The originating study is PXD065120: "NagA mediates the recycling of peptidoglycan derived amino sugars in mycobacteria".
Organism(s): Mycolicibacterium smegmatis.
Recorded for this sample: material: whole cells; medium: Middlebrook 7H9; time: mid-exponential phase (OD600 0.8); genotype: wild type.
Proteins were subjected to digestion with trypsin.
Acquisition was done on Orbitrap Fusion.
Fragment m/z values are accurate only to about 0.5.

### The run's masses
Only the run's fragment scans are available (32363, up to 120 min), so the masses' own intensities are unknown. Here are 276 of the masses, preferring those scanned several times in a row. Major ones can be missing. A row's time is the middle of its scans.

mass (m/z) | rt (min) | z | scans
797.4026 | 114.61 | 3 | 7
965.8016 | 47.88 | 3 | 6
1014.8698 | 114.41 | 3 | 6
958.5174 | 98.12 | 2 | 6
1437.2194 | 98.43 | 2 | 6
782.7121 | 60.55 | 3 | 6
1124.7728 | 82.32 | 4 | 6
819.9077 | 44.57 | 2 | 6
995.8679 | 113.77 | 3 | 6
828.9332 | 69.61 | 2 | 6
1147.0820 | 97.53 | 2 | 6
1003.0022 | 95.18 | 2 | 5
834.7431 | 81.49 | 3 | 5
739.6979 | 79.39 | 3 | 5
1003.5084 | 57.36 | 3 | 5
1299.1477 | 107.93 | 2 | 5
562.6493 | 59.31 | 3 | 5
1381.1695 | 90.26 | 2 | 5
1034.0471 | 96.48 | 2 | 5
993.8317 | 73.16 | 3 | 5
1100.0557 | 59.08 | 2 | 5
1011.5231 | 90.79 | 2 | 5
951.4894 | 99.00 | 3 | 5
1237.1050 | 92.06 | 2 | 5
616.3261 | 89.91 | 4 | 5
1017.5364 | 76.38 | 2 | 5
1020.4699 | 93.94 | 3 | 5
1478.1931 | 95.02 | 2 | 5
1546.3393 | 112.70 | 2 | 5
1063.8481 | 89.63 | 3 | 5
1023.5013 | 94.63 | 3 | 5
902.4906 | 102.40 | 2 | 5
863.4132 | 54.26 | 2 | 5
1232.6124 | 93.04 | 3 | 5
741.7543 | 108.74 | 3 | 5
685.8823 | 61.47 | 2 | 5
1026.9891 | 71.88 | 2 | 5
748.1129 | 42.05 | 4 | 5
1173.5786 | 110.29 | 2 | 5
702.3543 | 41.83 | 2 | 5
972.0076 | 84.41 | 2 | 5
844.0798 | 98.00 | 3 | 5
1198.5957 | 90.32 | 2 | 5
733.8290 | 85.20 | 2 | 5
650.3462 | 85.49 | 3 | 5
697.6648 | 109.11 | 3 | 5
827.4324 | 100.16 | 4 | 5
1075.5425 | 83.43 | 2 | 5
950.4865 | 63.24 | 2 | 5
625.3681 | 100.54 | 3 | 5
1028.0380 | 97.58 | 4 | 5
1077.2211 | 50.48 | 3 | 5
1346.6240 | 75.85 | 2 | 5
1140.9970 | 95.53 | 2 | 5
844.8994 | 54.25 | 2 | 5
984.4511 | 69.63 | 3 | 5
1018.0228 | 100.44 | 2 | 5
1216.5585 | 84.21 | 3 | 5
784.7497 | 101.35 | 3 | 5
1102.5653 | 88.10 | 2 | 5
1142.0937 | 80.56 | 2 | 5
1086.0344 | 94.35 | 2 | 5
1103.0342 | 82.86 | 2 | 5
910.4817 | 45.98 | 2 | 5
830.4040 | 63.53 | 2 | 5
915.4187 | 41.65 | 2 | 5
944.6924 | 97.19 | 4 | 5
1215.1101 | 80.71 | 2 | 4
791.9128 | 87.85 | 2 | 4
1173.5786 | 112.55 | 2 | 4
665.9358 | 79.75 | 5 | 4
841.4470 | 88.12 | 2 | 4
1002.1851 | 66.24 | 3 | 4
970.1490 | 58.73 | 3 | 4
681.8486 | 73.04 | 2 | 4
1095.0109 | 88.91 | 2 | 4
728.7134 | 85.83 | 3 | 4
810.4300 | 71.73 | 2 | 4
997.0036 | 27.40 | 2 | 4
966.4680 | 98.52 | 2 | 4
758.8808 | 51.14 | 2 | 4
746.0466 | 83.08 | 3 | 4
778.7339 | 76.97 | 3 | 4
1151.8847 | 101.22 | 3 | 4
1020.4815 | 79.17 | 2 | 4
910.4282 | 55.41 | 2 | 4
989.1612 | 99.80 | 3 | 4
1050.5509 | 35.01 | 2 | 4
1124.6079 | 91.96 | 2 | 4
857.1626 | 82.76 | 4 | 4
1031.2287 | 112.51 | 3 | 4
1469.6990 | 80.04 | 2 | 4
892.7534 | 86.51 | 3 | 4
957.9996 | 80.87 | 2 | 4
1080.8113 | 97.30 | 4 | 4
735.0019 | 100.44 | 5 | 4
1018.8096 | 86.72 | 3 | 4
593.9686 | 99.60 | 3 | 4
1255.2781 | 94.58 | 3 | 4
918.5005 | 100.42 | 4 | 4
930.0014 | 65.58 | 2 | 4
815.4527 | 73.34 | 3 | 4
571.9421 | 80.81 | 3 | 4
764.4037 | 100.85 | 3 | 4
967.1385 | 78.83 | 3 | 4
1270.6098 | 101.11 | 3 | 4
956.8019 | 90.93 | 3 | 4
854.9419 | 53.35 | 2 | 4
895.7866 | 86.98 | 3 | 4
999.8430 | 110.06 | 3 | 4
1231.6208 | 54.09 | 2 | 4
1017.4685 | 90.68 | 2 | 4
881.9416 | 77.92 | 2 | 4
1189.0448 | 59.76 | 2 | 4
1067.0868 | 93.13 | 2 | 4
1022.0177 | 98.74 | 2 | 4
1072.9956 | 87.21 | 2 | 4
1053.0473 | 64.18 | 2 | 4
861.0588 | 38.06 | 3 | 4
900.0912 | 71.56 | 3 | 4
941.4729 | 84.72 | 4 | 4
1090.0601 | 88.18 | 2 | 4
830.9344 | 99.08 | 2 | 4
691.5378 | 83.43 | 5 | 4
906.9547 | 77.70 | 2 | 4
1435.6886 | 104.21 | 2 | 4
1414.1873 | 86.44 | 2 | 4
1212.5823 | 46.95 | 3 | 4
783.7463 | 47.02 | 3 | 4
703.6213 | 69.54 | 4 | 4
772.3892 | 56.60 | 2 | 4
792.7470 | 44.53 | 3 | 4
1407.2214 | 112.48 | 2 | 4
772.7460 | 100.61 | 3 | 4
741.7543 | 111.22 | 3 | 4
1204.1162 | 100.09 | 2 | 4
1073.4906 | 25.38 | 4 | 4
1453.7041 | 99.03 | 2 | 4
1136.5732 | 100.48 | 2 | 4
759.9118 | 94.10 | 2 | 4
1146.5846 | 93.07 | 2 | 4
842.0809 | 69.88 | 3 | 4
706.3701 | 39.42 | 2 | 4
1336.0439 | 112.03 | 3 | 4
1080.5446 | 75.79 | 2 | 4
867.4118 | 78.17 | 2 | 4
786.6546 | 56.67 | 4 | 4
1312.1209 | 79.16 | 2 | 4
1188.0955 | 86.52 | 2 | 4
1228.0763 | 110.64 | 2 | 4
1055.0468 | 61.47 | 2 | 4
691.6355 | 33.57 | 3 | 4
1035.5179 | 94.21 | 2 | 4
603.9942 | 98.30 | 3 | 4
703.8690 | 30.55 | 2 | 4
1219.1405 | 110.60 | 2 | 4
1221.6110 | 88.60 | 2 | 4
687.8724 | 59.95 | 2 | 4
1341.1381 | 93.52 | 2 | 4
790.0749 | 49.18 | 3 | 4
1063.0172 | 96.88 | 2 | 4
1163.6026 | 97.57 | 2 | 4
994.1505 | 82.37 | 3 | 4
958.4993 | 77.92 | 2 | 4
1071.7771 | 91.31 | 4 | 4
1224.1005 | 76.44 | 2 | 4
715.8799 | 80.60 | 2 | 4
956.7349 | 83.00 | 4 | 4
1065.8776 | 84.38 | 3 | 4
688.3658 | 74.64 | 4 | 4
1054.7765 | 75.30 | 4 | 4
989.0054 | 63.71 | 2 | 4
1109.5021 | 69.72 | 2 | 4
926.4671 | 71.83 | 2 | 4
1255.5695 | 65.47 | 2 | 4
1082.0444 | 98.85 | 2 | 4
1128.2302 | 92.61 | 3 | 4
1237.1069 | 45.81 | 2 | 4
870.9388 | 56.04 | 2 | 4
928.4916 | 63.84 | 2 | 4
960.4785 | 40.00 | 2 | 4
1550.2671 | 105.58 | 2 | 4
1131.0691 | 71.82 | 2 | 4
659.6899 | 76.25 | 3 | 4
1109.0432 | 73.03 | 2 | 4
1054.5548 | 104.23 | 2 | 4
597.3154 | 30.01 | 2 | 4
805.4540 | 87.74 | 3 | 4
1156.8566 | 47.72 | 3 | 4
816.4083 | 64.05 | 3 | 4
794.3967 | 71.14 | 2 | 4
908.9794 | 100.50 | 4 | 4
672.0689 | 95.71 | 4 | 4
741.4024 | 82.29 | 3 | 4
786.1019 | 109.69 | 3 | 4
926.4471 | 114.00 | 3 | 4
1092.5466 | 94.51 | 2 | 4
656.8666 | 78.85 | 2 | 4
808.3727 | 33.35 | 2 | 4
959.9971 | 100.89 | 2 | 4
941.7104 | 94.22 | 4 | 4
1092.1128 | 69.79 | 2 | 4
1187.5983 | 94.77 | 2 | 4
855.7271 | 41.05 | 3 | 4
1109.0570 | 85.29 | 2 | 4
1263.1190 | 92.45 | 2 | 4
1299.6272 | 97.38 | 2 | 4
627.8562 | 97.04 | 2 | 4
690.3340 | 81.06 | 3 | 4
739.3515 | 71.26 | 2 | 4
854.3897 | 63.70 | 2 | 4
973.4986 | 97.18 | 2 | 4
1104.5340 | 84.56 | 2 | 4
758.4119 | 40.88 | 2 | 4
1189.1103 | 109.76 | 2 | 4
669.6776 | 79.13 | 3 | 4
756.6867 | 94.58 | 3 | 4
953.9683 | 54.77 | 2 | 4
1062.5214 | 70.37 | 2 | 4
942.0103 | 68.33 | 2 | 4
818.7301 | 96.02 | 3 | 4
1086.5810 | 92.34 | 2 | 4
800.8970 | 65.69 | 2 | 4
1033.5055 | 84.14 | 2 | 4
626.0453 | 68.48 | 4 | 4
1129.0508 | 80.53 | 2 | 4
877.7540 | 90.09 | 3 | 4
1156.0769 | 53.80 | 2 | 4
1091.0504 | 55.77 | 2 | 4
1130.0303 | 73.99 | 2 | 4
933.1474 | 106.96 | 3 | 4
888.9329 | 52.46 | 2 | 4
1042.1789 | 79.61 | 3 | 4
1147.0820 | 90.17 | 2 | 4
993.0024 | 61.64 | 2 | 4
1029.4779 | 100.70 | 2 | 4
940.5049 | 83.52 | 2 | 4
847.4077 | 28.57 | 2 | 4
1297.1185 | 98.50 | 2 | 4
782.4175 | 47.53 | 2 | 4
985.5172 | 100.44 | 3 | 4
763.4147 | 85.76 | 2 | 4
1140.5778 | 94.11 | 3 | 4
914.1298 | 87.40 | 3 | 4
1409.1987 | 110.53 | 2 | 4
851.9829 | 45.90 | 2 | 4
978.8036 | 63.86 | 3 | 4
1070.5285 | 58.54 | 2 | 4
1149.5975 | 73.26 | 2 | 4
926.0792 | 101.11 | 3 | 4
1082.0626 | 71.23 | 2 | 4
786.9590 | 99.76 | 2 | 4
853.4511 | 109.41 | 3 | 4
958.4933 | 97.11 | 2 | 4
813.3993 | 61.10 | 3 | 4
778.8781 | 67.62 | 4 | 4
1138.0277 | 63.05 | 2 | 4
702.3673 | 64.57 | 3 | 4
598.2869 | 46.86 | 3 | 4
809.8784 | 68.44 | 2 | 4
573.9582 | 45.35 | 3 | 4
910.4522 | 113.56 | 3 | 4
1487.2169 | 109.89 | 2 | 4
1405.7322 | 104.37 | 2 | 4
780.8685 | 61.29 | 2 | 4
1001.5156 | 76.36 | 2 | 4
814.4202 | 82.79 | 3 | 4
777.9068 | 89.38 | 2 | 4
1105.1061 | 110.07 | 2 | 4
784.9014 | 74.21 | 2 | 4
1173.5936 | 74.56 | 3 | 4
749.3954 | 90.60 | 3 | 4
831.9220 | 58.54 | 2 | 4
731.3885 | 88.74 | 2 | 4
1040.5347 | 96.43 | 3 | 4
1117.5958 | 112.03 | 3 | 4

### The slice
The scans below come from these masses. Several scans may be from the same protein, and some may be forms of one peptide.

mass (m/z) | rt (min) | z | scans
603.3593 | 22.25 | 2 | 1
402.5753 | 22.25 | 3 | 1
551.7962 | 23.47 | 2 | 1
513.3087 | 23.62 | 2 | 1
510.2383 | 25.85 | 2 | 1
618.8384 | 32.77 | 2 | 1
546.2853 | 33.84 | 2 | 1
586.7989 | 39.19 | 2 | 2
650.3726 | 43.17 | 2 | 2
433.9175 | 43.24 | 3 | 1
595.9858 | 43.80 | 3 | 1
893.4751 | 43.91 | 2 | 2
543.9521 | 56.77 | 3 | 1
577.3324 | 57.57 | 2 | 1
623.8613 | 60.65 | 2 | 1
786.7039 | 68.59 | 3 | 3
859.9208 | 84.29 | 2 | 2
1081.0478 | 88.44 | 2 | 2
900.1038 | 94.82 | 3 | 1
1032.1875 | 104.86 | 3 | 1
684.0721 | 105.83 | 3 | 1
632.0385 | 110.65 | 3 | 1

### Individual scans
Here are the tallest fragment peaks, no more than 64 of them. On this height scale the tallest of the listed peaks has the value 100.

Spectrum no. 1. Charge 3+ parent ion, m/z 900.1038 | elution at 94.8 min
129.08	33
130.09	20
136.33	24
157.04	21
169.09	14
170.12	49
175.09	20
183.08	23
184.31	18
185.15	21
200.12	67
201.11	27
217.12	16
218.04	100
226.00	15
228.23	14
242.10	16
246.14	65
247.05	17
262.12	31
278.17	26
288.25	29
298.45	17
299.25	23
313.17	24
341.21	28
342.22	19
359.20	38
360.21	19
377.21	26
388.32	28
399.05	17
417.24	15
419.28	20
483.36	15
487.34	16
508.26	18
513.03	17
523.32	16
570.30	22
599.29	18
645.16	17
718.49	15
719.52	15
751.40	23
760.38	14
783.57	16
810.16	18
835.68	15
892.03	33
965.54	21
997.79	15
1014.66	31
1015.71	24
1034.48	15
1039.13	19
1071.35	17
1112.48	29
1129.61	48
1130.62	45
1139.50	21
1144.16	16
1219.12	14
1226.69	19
Likeliest peptide: RQGWKAVAAVEFGTDDGSHPETPSR, 45%; else NMIQAFFLDM[Oxidation]QTINGGGSRPDGIAK via the M+1 peak, 20%; else anything else, 35%
The evidence is split between these peptides.
Protein: N-acetyltransferase domain-containing protein (MSMEG_4238, A0R027), if the peptide is right
Fragment ions, assuming the first:
* 359.20 = y3
* 129.08 = a1
* 262.12 = y2
* 341.21 = y3-18
* 751.40 = b14^2+
* 157.04 = y1-18
* 175.09 = y1
* 599.29 = y11^2+ or b11^2+
* 1219.12 = b23^2+

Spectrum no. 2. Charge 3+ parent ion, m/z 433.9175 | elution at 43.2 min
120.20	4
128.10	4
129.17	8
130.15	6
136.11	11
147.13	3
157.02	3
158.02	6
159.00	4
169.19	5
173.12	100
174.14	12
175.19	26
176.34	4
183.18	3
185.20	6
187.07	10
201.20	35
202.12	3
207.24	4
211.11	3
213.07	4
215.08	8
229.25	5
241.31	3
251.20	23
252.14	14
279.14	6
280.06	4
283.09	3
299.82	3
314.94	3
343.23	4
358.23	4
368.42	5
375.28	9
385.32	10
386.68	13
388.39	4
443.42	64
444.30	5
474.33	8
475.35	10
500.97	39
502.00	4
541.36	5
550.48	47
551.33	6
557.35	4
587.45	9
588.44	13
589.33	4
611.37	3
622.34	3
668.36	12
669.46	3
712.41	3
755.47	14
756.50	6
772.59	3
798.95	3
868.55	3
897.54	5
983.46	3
Likeliest peptide: SLVDLSGSRPLR, 99%
Protein: Phosphomannomutase/phosphoglucomutase (MSMEG_1834, A0QTG6)
Fragment ions:
* 173.12 = a2
* 443.42 = y8^2+
* 550.48 = y10^2+
* 500.97 = y9^2+
* 201.20 = b2
* 175.19 = y1
* 755.47 = y7-17
* 386.68 = y7^2+
* 668.36 = y6-17
* 385.32 = y3
* 756.50 = y7-17 iso1
* 897.54 = b9-18
* 343.23 = y6^2+
* 183.18 = b2-18
* 611.37 = y5-17
* 772.59 = y7
* 669.46 = y6-17 iso1

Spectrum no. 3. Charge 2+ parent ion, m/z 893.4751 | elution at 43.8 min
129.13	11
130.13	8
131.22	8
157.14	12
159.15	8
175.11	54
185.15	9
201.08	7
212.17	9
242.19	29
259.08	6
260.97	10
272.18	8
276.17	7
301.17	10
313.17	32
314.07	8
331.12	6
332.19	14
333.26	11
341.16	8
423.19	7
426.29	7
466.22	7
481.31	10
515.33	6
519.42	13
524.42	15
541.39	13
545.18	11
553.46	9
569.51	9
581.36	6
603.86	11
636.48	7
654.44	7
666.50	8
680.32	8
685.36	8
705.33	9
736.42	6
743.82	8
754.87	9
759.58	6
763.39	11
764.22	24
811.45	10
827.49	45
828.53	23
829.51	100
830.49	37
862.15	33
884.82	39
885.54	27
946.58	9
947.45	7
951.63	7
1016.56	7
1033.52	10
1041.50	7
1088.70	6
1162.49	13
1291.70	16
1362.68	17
Likeliest peptide: MEAFTTHTGIGVPLRR, 99%
Protein: 3-isopropylmalate dehydratase small subunit (leuD, A0QUZ0)
Fragment ions:
* 175.11 = y1
* 884.82 = parent-18^2+
* 313.17 = y2-18
* 524.42 = y4-17
* 332.19 = b3
* 541.39 = y4
* 157.14 = y1-18
* 763.39 = y14^2+
* 603.86 = y11^2+
* 260.97 = b2
* 553.46 = y10^2+
* 680.32 = y6-17
* 951.63 = y9-17
* 654.44 = y12^2+
* 426.29 = y3-18
* 1088.70 = y10-17
* 331.12 = y2

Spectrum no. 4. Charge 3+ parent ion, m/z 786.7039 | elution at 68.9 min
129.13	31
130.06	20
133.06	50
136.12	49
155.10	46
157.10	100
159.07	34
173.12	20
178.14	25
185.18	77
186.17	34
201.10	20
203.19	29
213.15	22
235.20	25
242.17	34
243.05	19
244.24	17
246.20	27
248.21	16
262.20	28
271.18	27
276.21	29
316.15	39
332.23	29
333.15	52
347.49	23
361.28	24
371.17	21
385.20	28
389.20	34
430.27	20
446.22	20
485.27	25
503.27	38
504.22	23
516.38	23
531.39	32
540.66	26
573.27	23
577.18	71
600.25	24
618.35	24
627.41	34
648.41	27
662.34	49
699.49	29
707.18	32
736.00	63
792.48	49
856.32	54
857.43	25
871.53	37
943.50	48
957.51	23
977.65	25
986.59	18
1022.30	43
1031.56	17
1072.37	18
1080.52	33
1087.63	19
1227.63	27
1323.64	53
Likeliest peptide: ALMAETSAIFGGEHSAHYYFR, 99%
Protein: Phosphomannomutase/phosphoglucomutase (MSMEG_1834, A0QTG6)
Fragment ions:
* 157.10 = y1-18 or a2
* 185.18 = b2
* 736.00 = y12^2+
* 856.32 = y6 or b17^2+
* 1323.64 = y11
* 662.34 = y11^2+
* 136.12 = imm(Y)
* 792.48 = y13^2+
* 943.50 = y7
* 1022.30 = y18^2+
* 316.15 = b3
* 871.53 = y15^2+
* 1080.52 = y8
* 699.49 = b14-18^2+
* 648.41 = y4
* 485.27 = y3
* 977.65 = y17-18^2+
* 516.38 = b5
* 1087.63 = y19^2+
* 986.59 = y17^2+

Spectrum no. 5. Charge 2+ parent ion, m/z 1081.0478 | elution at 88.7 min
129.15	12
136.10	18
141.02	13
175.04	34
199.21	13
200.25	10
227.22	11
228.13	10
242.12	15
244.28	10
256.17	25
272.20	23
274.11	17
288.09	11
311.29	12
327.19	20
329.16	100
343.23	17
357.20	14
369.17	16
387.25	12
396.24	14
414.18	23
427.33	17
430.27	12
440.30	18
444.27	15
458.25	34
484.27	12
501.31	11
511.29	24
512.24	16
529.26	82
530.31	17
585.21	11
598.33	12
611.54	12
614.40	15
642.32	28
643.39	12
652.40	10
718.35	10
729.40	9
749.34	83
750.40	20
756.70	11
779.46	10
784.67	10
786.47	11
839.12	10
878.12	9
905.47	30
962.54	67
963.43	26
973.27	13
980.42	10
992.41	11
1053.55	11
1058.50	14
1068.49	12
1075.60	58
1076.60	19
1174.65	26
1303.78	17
Likeliest peptide: DTGLAAISEEVIGGVPAHDGPR, 99%
Protein: Phosphomannomutase/phosphoglucomutase (MSMEG_1834, A0QTG6)
Fragment ions:
* 329.16 = y3
* 749.34 = y7
* 529.26 = b6
* 962.54 = y10
* 1075.60 = y11
* 175.04 = y1
* 458.25 = b5
* 905.47 = y9
* 642.32 = b7
* 1174.65 = y12
* 963.43 = y10 iso1
* 256.17 = b3-18
* 511.29 = b6-18
* 272.20 = y2
* 750.40 = y7 iso1
* 1076.60 = y11 iso1
* 440.30 = b5-18
* 530.31 = b6 iso1
* 274.11 = b3
* 1303.78 = y13
* 369.17 = b4-18
* 614.40 = a7
* 444.27 = y4
* 1058.50 = y11-17 or a11
* 973.27 = y20^2+
* 311.29 = y3-18
* 387.25 = b4
* 643.39 = b7 iso1
* 430.27 = a5
* 1068.49 = b11-18
* 501.31 = a6
* 652.40 = y6 or y13^2+
* 729.40 = b8

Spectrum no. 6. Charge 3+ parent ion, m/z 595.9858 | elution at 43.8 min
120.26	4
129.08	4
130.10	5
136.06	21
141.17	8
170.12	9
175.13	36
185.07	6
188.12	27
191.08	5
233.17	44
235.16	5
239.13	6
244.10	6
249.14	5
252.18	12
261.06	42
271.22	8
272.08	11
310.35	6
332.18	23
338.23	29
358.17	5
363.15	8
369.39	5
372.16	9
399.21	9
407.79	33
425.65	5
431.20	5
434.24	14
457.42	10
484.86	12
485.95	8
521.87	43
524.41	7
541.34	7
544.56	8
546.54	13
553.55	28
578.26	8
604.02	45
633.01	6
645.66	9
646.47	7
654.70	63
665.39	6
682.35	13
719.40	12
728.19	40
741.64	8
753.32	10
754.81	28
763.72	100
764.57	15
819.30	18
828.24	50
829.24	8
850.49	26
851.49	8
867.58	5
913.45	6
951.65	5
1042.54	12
Same neutral mass as scan 3, at another charge and at about the same time. Shared peaks include scan 3's b2, b3, y1, y4, y10^2+, y11^2+, y12^2+ and y14^2+.
Likeliest peptide: MEAFTTHTGIGVPLRR, 99%
Protein: 3-isopropylmalate dehydratase small subunit (leuD, A0QUZ0)
Fragment ions:
* 763.72 = y14^2+
* 654.70 = y12^2+
* 828.24 = y15^2+
* 604.02 = y11^2+
* 233.17 = a2
* 261.06 = b2
* 728.19 = y13^2+
* 175.13 = y1
* 553.55 = y10^2+
* 850.49 = y8-17
* 332.18 = b3
* 434.24 = y8^2+
* 484.86 = y9^2+
* 271.22 = y4^2+
* 851.49 = y8-17 iso1
* 541.34 = y4
* 524.41 = y4-17
* 867.58 = y8
* 369.39 = y10^3+
* 120.26 = imm(F)

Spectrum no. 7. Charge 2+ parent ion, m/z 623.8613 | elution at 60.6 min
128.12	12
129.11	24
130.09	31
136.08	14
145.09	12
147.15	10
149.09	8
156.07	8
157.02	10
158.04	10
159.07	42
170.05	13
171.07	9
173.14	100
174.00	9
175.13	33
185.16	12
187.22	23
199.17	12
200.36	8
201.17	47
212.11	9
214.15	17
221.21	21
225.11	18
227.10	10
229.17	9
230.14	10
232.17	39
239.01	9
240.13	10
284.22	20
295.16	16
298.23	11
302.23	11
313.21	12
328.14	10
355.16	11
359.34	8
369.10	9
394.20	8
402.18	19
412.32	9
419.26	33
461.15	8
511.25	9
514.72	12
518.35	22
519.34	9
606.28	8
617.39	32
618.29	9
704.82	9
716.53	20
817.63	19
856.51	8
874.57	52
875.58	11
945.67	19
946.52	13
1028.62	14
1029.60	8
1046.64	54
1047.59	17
Likeliest peptide: TVTAGTVVVPFR, 99%
Protein: 3-isopropylmalate dehydratase small subunit (leuD, A0QUZ0)
Fragment ions:
* 173.14 = a2
* 1046.64 = y10
* 874.57 = y8
* 201.17 = b2
* 175.13 = y1
* 419.26 = y3
* 617.39 = y5
* 518.35 = y4
* 716.53 = y6
* 284.22 = b3-18
* 817.63 = y7
* 945.67 = y9
* 402.18 = a5 or y3-17
* 1047.59 = y10 iso1
* 1028.62 = y10-18
* 946.52 = y9 iso1
* 302.23 = b3
* 875.58 = y8 iso1
* 355.16 = b4-18
* 519.34 = y4 iso1
* 412.32 = b5-18
* 618.29 = y5 iso1
* 856.51 = y8-18

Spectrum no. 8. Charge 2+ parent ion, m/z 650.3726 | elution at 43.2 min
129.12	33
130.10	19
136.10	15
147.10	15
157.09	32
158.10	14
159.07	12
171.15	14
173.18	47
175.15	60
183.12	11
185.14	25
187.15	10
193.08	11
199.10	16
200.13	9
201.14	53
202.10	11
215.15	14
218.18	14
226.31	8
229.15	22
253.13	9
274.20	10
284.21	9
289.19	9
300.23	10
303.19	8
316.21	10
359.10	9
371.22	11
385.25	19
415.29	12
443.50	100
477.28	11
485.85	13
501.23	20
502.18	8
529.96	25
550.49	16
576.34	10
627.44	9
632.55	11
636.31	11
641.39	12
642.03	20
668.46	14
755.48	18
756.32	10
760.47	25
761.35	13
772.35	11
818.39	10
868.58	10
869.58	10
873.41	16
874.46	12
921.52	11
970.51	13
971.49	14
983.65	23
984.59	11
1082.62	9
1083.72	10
The same neutral mass as scan 2, at another charge and at about the same time. Shared peaks include that scan's b2, y1, y3, y7, y8^2+ and y10^2+.
Likeliest peptide: SLVDLSGSRPLR, 99%
Protein: Phosphomannomutase/phosphoglucomutase (MSMEG_1834, A0QTG6)
Fragment ions:
* 443.50 = y8^2+
* 175.15 = y1
* 201.14 = b2
* 173.18 = a2
* 157.09 = y1-18
* 385.25 = y3
* 755.48 = y7-17
* 550.49 = y10^2+
* 641.39 = parent-18^2+
* 415.29 = b4
* 183.12 = b2-18
* 772.35 = y7
* 756.32 = y7-17 iso1
* 300.23 = b3
* 1082.62 = y10-17

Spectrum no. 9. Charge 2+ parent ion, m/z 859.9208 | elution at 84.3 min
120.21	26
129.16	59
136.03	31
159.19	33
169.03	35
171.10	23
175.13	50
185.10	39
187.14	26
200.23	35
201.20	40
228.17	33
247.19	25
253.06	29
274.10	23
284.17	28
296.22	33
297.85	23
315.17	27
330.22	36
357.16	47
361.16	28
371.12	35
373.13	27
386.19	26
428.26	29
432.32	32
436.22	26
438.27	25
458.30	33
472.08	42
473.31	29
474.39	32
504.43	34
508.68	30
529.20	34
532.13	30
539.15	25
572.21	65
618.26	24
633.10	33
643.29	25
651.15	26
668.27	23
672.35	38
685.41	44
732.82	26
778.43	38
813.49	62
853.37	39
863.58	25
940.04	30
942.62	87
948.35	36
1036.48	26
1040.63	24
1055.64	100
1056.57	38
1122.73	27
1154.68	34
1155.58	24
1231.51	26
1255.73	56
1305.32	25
Likeliest peptide: GDSGFTVLEQLGGPGER, 99%
Protein: Precorrin-6Y C5,15-methyltransferase CobL (cobL, I7GAR4)
Fragment ions:
* 1055.64 = y10
* 942.62 = y9
* 572.21 = y6
* 813.49 = y8
* 1255.73 = y12
* 175.13 = y1
* 685.41 = y7
* 472.08 = y9^2+
* 1056.57 = y10 iso1
* 1154.68 = y11
* 458.30 = y4
* 361.16 = y3
* 120.21 = imm(F)
* 436.22 = a5
* 1155.58 = y11 iso1

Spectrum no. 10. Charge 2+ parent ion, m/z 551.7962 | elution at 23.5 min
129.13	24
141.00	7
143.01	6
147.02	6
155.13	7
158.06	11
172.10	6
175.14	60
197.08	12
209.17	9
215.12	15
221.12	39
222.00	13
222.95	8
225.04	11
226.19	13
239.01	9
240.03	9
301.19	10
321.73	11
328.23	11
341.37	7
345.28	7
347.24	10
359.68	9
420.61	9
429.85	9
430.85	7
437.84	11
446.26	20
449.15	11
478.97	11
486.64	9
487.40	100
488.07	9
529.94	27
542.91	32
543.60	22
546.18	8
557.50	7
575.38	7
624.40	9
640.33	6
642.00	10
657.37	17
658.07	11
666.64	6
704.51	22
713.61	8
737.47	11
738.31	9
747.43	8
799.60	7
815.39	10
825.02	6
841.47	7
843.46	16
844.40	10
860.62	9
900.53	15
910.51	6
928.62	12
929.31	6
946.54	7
Likeliest peptide: ELREETGLR, 99%
Protein: Nudix hydrolase (MSMEG_5118, A0R2H6)
Fragment ions:
* 487.40 = y8^2+
* 175.14 = y1
* 542.91 = parent-18^2+
* 704.51 = y6
* 446.26 = y4
* 657.37 = b5
* 843.46 = y7-17
* 215.12 = a2
* 928.62 = b8
* 225.04 = b2-18
* 328.23 = y3-17
* 158.06 = y1-17
* 815.39 = b7
* 844.40 = y7-17 iso1
* 860.62 = y7
* 575.38 = y5
* 345.28 = y3
* 557.50 = y5-18
* 910.51 = b8-18
* 640.33 = b5-17

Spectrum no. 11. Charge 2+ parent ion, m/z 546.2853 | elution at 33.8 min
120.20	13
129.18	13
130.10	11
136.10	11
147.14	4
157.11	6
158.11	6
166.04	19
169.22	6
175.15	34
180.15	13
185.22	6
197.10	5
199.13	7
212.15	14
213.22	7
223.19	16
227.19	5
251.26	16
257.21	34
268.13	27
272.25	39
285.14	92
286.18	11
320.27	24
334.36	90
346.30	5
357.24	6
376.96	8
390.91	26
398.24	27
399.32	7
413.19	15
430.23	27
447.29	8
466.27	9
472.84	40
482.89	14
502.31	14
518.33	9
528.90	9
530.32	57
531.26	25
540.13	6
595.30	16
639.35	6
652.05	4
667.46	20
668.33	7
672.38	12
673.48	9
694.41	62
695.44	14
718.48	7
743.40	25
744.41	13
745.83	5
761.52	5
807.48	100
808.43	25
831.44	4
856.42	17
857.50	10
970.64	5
Likeliest peptide: FHLVEQYR, 99%
Protein: Nudix hydrolase (MSMEG_5118, A0R2H6)
Fragment ions:
* 807.48 = y6
* 285.14 = b2
* 694.41 = y5
* 472.84 = y7^2+
* 257.21 = a2
* 175.15 = y1
* 398.24 = b3
* 808.43 = y6 iso1
* 320.27 = y2-18
* 595.30 = y4
* 695.44 = y5 iso1
* 136.10 = imm(Y)
* 466.27 = y3
* 399.32 = b3 iso1
* 157.11 = y1-18

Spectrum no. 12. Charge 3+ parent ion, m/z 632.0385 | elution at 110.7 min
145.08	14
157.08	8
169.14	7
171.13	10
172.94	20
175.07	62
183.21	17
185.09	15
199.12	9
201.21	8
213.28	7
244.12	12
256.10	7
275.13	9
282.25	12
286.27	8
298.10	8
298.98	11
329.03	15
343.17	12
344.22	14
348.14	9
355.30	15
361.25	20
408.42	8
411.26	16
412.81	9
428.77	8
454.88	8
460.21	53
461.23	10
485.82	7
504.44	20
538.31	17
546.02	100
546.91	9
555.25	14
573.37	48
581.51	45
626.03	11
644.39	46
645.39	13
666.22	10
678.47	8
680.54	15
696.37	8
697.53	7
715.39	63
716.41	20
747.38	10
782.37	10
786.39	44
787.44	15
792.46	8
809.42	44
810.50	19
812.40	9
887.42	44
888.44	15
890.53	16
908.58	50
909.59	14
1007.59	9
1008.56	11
Likeliest peptide: TPVLLDGLVVTAAALVADR, 99%
Protein: Nicotinate-nucleotide--dimethylbenzimidazole phosphoribosyltransferase (cobT, A0R064)
Fragment ions:
* 546.02 = b11-18^2+
* 715.39 = y7
* 175.07 = y1
* 460.21 = y4
* 908.58 = b9
* 573.37 = y5
* 644.39 = y6
* 581.51 = b12-18^2+
* 786.39 = y8
* 809.42 = b8
* 887.42 = y9
* 361.25 = y3
* 504.44 = b10^2+
* 716.41 = y7 iso1
* 810.50 = b8 iso1
* 411.26 = b4
* 890.53 = b9-18
* 787.44 = y8 iso1
* 888.44 = y9 iso1
* 555.25 = y5-18 or b11^2+
* 909.59 = b9 iso1
* 645.39 = y6 iso1
* 343.17 = y3-18
* 171.13 = a2
* 461.23 = y4 iso1
* 199.12 = b2
* 1007.59 = b10
* 298.10 = b3
* 454.88 = b9^2+
* 157.08 = y1-18
* 792.46 = b8-17
* 696.37 = b7

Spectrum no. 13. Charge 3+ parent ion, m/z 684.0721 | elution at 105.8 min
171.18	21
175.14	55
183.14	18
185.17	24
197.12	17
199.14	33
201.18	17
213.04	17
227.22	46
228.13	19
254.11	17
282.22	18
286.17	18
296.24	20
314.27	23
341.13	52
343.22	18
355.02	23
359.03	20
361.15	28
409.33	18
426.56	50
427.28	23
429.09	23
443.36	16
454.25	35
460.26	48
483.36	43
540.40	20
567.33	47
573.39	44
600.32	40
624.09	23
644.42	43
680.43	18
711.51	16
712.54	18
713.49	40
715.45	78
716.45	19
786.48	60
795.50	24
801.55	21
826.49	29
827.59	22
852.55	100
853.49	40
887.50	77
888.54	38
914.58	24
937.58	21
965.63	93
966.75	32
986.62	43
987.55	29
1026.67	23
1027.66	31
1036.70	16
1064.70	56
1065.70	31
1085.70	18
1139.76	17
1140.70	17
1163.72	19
Compared with scan 12, the neutral mass is about 156.10 Da heavier. Recurring here: that scan's y1, y3, y4, y5, y6, y7, y8 and y9. Shifted by that mass: that scan's b3 to 454.25 (b4 here), b4 to 567.33 (b5 here), b7 to 852.55 (b8 here), b8 to 965.63 (b9 here), b9 to 1064.70 (b10 here).
Likeliest peptide: RTPVLLDGLVVTAAALVADR, 99%
Protein: Nicotinate-nucleotide--dimethylbenzimidazole phosphoribosyltransferase (cobT, A0R064)
Fragment ions:
* 852.55 = b8
* 965.63 = b9
* 715.45 = y7
* 887.50 = y9
* 786.48 = y8
* 1064.70 = b10
* 175.14 = y1
* 460.26 = y4
* 567.33 = b5
* 573.39 = y5
* 483.36 = b9^2+
* 986.62 = y10
* 644.42 = y6
* 853.49 = b8 iso1
* 600.32 = y12^2+
* 888.54 = y9 iso1
* 454.25 = b4
* 966.75 = b9 iso1
* 1065.70 = b10 iso1
* 987.55 = y10 iso1
* 361.15 = y3
* 795.50 = b7
* 624.09 = b12-18^2+
* 937.58 = a9
* 716.45 = y7 iso1
* 1163.72 = b11
* 1085.70 = y11
* 343.22 = y3-18
* 680.43 = b6

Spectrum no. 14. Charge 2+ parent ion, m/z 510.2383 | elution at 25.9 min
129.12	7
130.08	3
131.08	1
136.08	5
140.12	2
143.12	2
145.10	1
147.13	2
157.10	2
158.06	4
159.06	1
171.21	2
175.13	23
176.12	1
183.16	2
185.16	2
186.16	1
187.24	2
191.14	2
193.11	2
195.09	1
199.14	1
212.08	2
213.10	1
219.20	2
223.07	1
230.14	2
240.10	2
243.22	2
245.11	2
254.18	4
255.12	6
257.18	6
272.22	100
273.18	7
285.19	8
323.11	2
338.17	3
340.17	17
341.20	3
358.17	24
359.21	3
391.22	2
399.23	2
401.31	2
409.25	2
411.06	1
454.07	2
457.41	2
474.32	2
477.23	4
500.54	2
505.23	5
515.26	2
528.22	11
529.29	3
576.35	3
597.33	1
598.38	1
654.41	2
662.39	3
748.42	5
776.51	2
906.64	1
Likeliest peptide: GYHFAGDPR, 99%
Protein: N-acetyltransferase domain-containing protein (MSMEG_4238, A0R027)
Fragment ions:
* 272.22 = y2
* 358.17 = b3
* 175.13 = y1
* 340.17 = b3-18
* 255.12 = y2-17
* 505.23 = b4
* 748.42 = b7
* 136.08 = imm(Y)
* 254.18 = y2-18
* 158.06 = y1-17
* 477.23 = a4
* 662.39 = y6
* 359.21 = b3 iso1
* 576.35 = b5
* 515.26 = y5
* 193.11 = a2
* 157.10 = y1-18

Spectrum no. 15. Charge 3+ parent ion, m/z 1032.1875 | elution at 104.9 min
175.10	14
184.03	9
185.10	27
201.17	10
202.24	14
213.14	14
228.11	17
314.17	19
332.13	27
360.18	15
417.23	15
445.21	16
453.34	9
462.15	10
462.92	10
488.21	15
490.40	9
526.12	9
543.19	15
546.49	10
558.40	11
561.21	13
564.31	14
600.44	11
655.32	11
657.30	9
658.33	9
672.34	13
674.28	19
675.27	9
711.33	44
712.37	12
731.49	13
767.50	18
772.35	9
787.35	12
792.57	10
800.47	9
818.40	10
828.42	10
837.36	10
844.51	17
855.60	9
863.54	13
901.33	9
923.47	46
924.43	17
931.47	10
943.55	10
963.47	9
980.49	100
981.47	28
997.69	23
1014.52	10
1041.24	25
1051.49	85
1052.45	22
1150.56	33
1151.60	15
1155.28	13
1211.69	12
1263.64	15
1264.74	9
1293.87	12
Likeliest peptide: NDPSFILNLSPFDKGSVLVAGPDFGTGSSR, 99%
Protein: 3-isopropylmalate dehydratase small subunit (leuD, A0QUZ0)
Fragment ions:
* 980.49 = y10
* 1051.49 = y11
* 923.47 = y9
* 711.33 = y7
* 1150.56 = y12
* 981.47 = y10 iso1
* 332.13 = y3-17
* 1041.24 = y21^2+
* 997.69 = y20^2+
* 1052.45 = y11 iso1
* 674.28 = b6
* 924.43 = y9 iso1
* 543.19 = b5-18
* 1263.64 = y13
* 1151.60 = y12 iso1
* 564.31 = y6
* 175.10 = y1
* 561.21 = b5
* 712.37 = y7 iso1
* 787.35 = b7
* 1014.52 = b9
* 818.40 = y17^2+
* 675.27 = b6 iso1
* 1264.74 = y13 iso1
* 963.47 = y10-17
* 657.30 = b6-17

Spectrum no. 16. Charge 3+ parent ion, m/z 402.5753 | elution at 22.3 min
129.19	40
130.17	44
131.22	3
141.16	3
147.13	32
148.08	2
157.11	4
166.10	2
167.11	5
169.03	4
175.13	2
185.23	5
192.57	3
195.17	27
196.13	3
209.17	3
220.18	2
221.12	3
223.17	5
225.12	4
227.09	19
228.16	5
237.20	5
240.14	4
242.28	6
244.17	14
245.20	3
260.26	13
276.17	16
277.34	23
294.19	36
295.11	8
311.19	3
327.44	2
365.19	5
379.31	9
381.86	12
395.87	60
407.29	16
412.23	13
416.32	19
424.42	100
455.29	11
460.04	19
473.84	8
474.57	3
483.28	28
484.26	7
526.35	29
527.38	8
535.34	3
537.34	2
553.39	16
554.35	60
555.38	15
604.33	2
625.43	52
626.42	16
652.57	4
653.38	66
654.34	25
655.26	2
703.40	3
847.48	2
Likeliest peptide: SRPAAAVHGVIK, 99%
Protein: Phosphomannomutase/phosphoglucomutase (MSMEG_1834, A0QTG6)
Fragment ions:
* 424.42 = b9^2+
* 653.38 = b7
* 395.87 = b8^2+
* 554.35 = b6
* 129.19 = y1-18
* 147.13 = y1
* 483.28 = b5
* 654.34 = b7 iso1
* 416.32 = y4
* 227.09 = b2-17
* 553.39 = y5
* 555.38 = b6 iso1
* 244.17 = b2
* 260.26 = y2
* 412.23 = b4
* 455.29 = a5
* 473.84 = b10^2+
* 484.26 = b5 iso1
* 652.57 = y6
* 535.34 = y5-18
* 847.48 = b9
* 537.34 = b6-17

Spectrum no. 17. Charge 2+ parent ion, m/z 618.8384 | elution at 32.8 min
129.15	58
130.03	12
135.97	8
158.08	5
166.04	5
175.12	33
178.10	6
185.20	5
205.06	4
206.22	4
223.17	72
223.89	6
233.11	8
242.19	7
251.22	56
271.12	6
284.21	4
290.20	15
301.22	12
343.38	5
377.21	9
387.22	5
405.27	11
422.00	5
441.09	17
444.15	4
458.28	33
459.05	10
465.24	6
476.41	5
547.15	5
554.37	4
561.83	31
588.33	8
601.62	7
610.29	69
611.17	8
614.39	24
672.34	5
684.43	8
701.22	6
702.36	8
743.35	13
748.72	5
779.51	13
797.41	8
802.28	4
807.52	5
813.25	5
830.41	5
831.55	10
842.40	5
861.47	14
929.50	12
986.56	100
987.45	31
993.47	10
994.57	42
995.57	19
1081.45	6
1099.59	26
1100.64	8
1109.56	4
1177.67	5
Likeliest peptide: HLGSVEGVPSVR, 99%
Protein: Nonspecific lipid-transfer protein (MSMEI_3754, I7G3Q3)
Fragment ions:
* 986.56 = y10
* 223.17 = a2
* 610.29 = parent-18^2+
* 251.22 = b2
* 175.12 = y1
* 458.28 = y4
* 987.45 = y10 iso1
* 1099.59 = y11
* 614.39 = y6
* 290.20 = b3-18
* 779.51 = b8
* 743.35 = y7
* 929.50 = y9
* 377.21 = b4-18
* 233.11 = b2-18
* 1100.64 = y11 iso1
* 465.24 = y9^2+
* 476.41 = b5-18
* 158.08 = y1-17
* 842.40 = y8
* 422.00 = y8^2+

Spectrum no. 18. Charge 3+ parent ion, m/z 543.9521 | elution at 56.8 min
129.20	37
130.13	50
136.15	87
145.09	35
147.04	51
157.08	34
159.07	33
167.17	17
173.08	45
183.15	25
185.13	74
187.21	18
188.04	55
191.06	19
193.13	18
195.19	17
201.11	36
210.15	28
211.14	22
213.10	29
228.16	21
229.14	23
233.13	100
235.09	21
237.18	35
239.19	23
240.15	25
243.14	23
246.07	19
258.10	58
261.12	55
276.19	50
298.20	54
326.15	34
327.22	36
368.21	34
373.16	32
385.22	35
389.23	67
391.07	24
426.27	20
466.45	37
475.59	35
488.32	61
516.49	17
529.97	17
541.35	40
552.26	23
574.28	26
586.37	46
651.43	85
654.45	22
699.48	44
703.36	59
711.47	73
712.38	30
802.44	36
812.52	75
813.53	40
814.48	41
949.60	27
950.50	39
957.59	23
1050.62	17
Compared with scan 6, this peptide measures about 156.10 Da lighter. Recurring here: scan 6's b2. Shifted by that mass, divided by the ion's charge: that scan's y4 to 385.22 (y3 here), y4^2+ to 193.13 (y3^2+ here), y8 to 711.47 (y7 here), y10^2+ to 475.59 (y9^2+ here).
Likeliest peptide: MEAFTTHTGIGVPLR, 99%
Protein: 3-isopropylmalate dehydratase small subunit (leuD, A0QUZ0)
Fragment ions:
* 233.13 = a2
* 812.52 = y8
* 711.47 = y7
* 261.12 = b2
* 813.53 = y8 iso1
* 541.35 = y5
* 475.59 = y9^2+
* 385.22 = y3
* 157.08 = y1-18
* 712.38 = y7 iso1
* 949.60 = y9
* 240.15 = b4^2+
* 243.14 = b2-18 or y4^2+
* 552.26 = a5
* 654.45 = y6
* 193.13 = y3^2+
* 1050.62 = y10

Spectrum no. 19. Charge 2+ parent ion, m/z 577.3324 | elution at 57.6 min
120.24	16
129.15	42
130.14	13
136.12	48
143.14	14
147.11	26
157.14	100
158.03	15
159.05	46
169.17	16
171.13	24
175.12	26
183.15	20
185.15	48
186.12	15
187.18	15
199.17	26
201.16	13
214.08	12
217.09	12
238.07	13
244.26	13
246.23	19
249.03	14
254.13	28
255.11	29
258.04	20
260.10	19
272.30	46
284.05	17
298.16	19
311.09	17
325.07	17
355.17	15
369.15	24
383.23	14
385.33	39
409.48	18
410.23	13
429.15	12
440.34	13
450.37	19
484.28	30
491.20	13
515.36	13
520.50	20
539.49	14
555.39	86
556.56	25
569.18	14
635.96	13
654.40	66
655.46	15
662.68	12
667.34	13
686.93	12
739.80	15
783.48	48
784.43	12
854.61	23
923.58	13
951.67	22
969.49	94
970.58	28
Likeliest peptide: LASPVVSDPLR, 99%
Protein: Nonspecific lipid-transfer protein (MSMEI_3754, I7G3Q3)
Fragment ions:
* 157.14 = a2 or y1-18
* 969.49 = y9
* 654.40 = b7
* 185.15 = b2
* 272.30 = b3
* 385.33 = y3
* 254.13 = b3-18
* 970.58 = y9 iso1
* 175.12 = y1
* 369.15 = b4
* 450.37 = b5-18
* 655.46 = b7 iso1
* 244.26 = a3

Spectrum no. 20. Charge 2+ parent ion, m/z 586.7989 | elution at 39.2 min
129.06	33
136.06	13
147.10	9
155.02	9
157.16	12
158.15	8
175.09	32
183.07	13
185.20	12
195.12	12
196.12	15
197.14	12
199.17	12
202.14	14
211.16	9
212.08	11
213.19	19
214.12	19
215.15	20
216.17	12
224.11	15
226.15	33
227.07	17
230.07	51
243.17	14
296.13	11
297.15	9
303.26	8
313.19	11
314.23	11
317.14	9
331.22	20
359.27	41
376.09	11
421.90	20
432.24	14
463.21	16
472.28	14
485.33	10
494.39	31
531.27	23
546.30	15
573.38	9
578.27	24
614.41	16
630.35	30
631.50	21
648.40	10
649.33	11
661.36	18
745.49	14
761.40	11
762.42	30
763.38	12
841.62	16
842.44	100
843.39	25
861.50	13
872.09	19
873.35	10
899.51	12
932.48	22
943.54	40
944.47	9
Likeliest peptide: TQTPDVGDLAR, 99%
Protein: Uncharacterized protein (MSMEG_5927, A0R4R4)
Fragment ions:
* 842.44 = y8
* 230.07 = b2
* 359.27 = y3
* 943.54 = y9
* 175.09 = y1
* 630.35 = y6
* 843.39 = y8 iso1
* 531.27 = y5
* 331.22 = b3
* 421.90 = y8^2+
* 472.28 = y9^2+
* 745.49 = y7
* 202.14 = a2
* 212.08 = b2-18
* 313.19 = b3-18
* 944.47 = y9 iso1
* 303.26 = a3

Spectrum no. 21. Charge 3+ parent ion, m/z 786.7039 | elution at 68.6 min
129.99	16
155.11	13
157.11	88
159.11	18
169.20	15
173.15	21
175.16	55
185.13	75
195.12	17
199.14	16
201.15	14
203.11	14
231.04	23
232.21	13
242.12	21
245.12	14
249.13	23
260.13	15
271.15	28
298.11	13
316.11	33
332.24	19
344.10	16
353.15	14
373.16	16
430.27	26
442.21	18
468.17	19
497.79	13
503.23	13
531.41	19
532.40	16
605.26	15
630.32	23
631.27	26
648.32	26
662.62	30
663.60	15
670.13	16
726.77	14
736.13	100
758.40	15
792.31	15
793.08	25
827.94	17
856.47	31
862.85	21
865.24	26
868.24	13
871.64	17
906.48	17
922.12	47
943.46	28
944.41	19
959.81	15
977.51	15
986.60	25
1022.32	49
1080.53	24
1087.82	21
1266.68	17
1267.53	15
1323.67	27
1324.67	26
The same precursor as scan 4 and at about the same time. Shared peaks include scan 4's y11, y11^2+, y12^2+, y13^2+, y15^2+, y17^2+, y18^2+ and y19^2+.
Likeliest peptide: ALMAETSAIFGGEHSAHYYFR, 99%
Protein: Phosphomannomutase/phosphoglucomutase (MSMEG_1834, A0QTG6)
Fragment ions:
* 736.13 = y12^2+
* 157.11 = a2 or y1-18
* 185.13 = b2
* 175.16 = y1
* 1022.32 = y18^2+
* 922.12 = y16^2+
* 316.11 = b3
* 856.47 = y6
* 662.62 = y11^2+
* 943.46 = y7
* 1323.67 = y11
* 648.32 = y4
* 1324.67 = y11 iso1
* 986.60 = y17^2+
* 1080.53 = y8
* 630.32 = y4-18
* 1087.82 = y19^2+
* 944.41 = y7 iso1
* 442.21 = y11^3+
* 827.94 = y14^2+
* 1266.68 = y10
* 871.64 = y15^2+
* 1267.53 = y10 iso1
* 977.51 = y17-18^2+
* 605.26 = y9^2+
* 792.31 = y13^2+
* 298.11 = b3-18

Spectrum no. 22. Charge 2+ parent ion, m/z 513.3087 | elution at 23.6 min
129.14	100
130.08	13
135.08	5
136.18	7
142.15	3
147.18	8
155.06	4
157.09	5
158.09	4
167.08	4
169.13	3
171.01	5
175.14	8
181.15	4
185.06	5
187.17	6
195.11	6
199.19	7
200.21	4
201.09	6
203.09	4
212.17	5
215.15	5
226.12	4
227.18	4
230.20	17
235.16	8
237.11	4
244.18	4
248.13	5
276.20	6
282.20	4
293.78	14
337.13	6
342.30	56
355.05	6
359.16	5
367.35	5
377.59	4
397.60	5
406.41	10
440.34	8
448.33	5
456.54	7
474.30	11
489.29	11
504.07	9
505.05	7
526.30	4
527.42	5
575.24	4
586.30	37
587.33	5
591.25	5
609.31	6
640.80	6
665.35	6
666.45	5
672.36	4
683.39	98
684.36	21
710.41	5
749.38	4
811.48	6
Likeliest peptide: LTKPPGSLGR, 99%
Protein: Nicotinate-nucleotide--dimethylbenzimidazole phosphoribosyltransferase (cobT, A0R064)
Fragment ions:
* 683.39 = y7
* 342.30 = y7^2+
* 586.30 = y6
* 684.36 = y7 iso1
* 293.78 = y6^2+
* 489.29 = y5
* 406.41 = y8^2+
* 504.07 = parent-18^2+
* 175.14 = y1
* 440.34 = b4
* 187.17 = a2
* 811.48 = y8
* 665.35 = y7-18
* 157.09 = y1-18
* 587.33 = y6 iso1

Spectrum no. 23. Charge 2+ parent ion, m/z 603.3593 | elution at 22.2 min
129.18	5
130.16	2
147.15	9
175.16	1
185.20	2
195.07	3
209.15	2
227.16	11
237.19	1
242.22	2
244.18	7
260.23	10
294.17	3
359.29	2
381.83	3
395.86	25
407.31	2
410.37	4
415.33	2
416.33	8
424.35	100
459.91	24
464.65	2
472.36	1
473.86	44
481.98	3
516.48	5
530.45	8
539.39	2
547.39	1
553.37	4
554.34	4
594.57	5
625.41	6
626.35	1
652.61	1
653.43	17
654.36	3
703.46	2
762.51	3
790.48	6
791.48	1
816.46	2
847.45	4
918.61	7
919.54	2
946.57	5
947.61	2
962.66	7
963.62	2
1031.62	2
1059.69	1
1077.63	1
The same neutral mass as scan 16, at another charge and at about the same time. Recurring here: scan 16's b8^2+, b9, b9^2+, b10^2+, y1, y2, y4 and y5.
Likeliest peptide: SRPAAAVHGVIK, 99%
Protein: Phosphomannomutase/phosphoglucomutase (MSMEG_1834, A0QTG6)
Fragment ions:
* 424.35 = b9^2+
* 473.86 = b10^2+
* 395.86 = b8^2+
* 653.43 = b7
* 227.16 = b2-17
* 260.23 = y2
* 147.15 = y1
* 530.45 = b11^2+
* 416.33 = y4
* 244.18 = b2
* 962.66 = y10
* 918.61 = a10
* 625.41 = a7
* 790.48 = b8
* 946.57 = b10
* 129.18 = y1-18
* 594.57 = parent-18^2+
* 553.37 = y5
* 847.45 = b9
* 554.34 = b6
* 481.98 = y10^2+
* 654.36 = b7 iso1
* 762.51 = a8
* 359.29 = y3
* 963.62 = y10 iso1
* 947.61 = b10 iso1
* 1059.69 = b11
* 791.48 = b8 iso1

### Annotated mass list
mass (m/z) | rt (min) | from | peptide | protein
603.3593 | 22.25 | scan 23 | SRPAAAVHGVIK | Phosphomannomutase/phosphoglucomutase (A0QTG6)
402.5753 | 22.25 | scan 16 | SRPAAAVHGVIK | Phosphomannomutase/phosphoglucomutase (A0QTG6)
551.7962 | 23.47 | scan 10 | ELREETGLR | Nudix hydrolase (A0R2H6)
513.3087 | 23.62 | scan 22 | LTKPPGSLGR | cobT
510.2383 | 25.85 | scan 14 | GYHFAGDPR | N-acetyltransferase domain-containing protein (A0R027)
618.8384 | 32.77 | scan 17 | HLGSVEGVPSVR | Nonspecific lipid-transfer protein (I7G3Q3)
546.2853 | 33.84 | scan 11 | FHLVEQYR | Nudix hydrolase (A0R2H6)
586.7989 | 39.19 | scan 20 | TQTPDVGDLAR | Uncharacterized protein (A0R4R4)
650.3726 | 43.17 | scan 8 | SLVDLSGSRPLR | Phosphomannomutase/phosphoglucomutase (A0QTG6)
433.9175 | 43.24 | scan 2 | SLVDLSGSRPLR | Phosphomannomutase/phosphoglucomutase (A0QTG6)
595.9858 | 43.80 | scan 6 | MEAFTTHTGIGVPLRR | leuD
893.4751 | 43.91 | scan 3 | MEAFTTHTGIGVPLRR | leuD
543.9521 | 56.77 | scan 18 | MEAFTTHTGIGVPLR | leuD
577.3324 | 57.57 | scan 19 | LASPVVSDPLR | Nonspecific lipid-transfer protein (I7G3Q3)
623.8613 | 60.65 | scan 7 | TVTAGTVVVPFR | leuD
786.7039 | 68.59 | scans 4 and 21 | ALMAETSAIFGGEHSAHYYFR | Phosphomannomutase/phosphoglucomutase (A0QTG6)
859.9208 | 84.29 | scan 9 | GDSGFTVLEQLGGPGER | cobL
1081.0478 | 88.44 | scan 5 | DTGLAAISEEVIGGVPAHDGPR | Phosphomannomutase/phosphoglucomutase (A0QTG6)
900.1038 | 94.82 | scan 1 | RQGWKAVAAVEFGTDDGSHPETPSR (only a guess) | N-acetyltransferase domain-containing protein (A0R027), if the peptide is right
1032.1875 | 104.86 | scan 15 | NDPSFILNLSPFDKGSVLVAGPDFGTGSSR | leuD
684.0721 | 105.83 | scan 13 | RTPVLLDGLVVTAAALVADR | cobT
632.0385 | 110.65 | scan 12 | TPVLLDGLVVTAAALVADR | cobT

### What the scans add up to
- Scans 2, 4, 5, 8, 16, 21 and 23: 4 peptides of Phosphomannomutase/phosphoglucomutase (MSMEG_1834, A0QTG6). These scans cover residues 2-13, 127-148, 166-177 and 317-337 of its 472 residues.
- Scans 3, 6, 7, 15 and 18: 4 peptides of 3-isopropylmalate dehydratase small subunit (leuD, A0QUZ0). These scans cover residues 1-16, 48-77 and 143-154 of its 197 residues.
- Scans 10 and 11: 2 peptides of Nudix hydrolase (MSMEG_5118, A0R2H6). These scans cover residues 54-61 and 91-99 of its 179 residues.
- Scans 12, 13 and 22: 3 peptides of Nicotinate-nucleotide--dimethylbenzimidazole phosphoribosyltransferase (cobT, A0R064). These scans cover residues 29-38 and 259-278 of its 351 residues.
- Scans 17 and 19: 2 peptides of Nonspecific lipid-transfer protein (MSMEI_3754, I7G3Q3). These scans cover residues 199-209 and 234-245 of its 404 residues.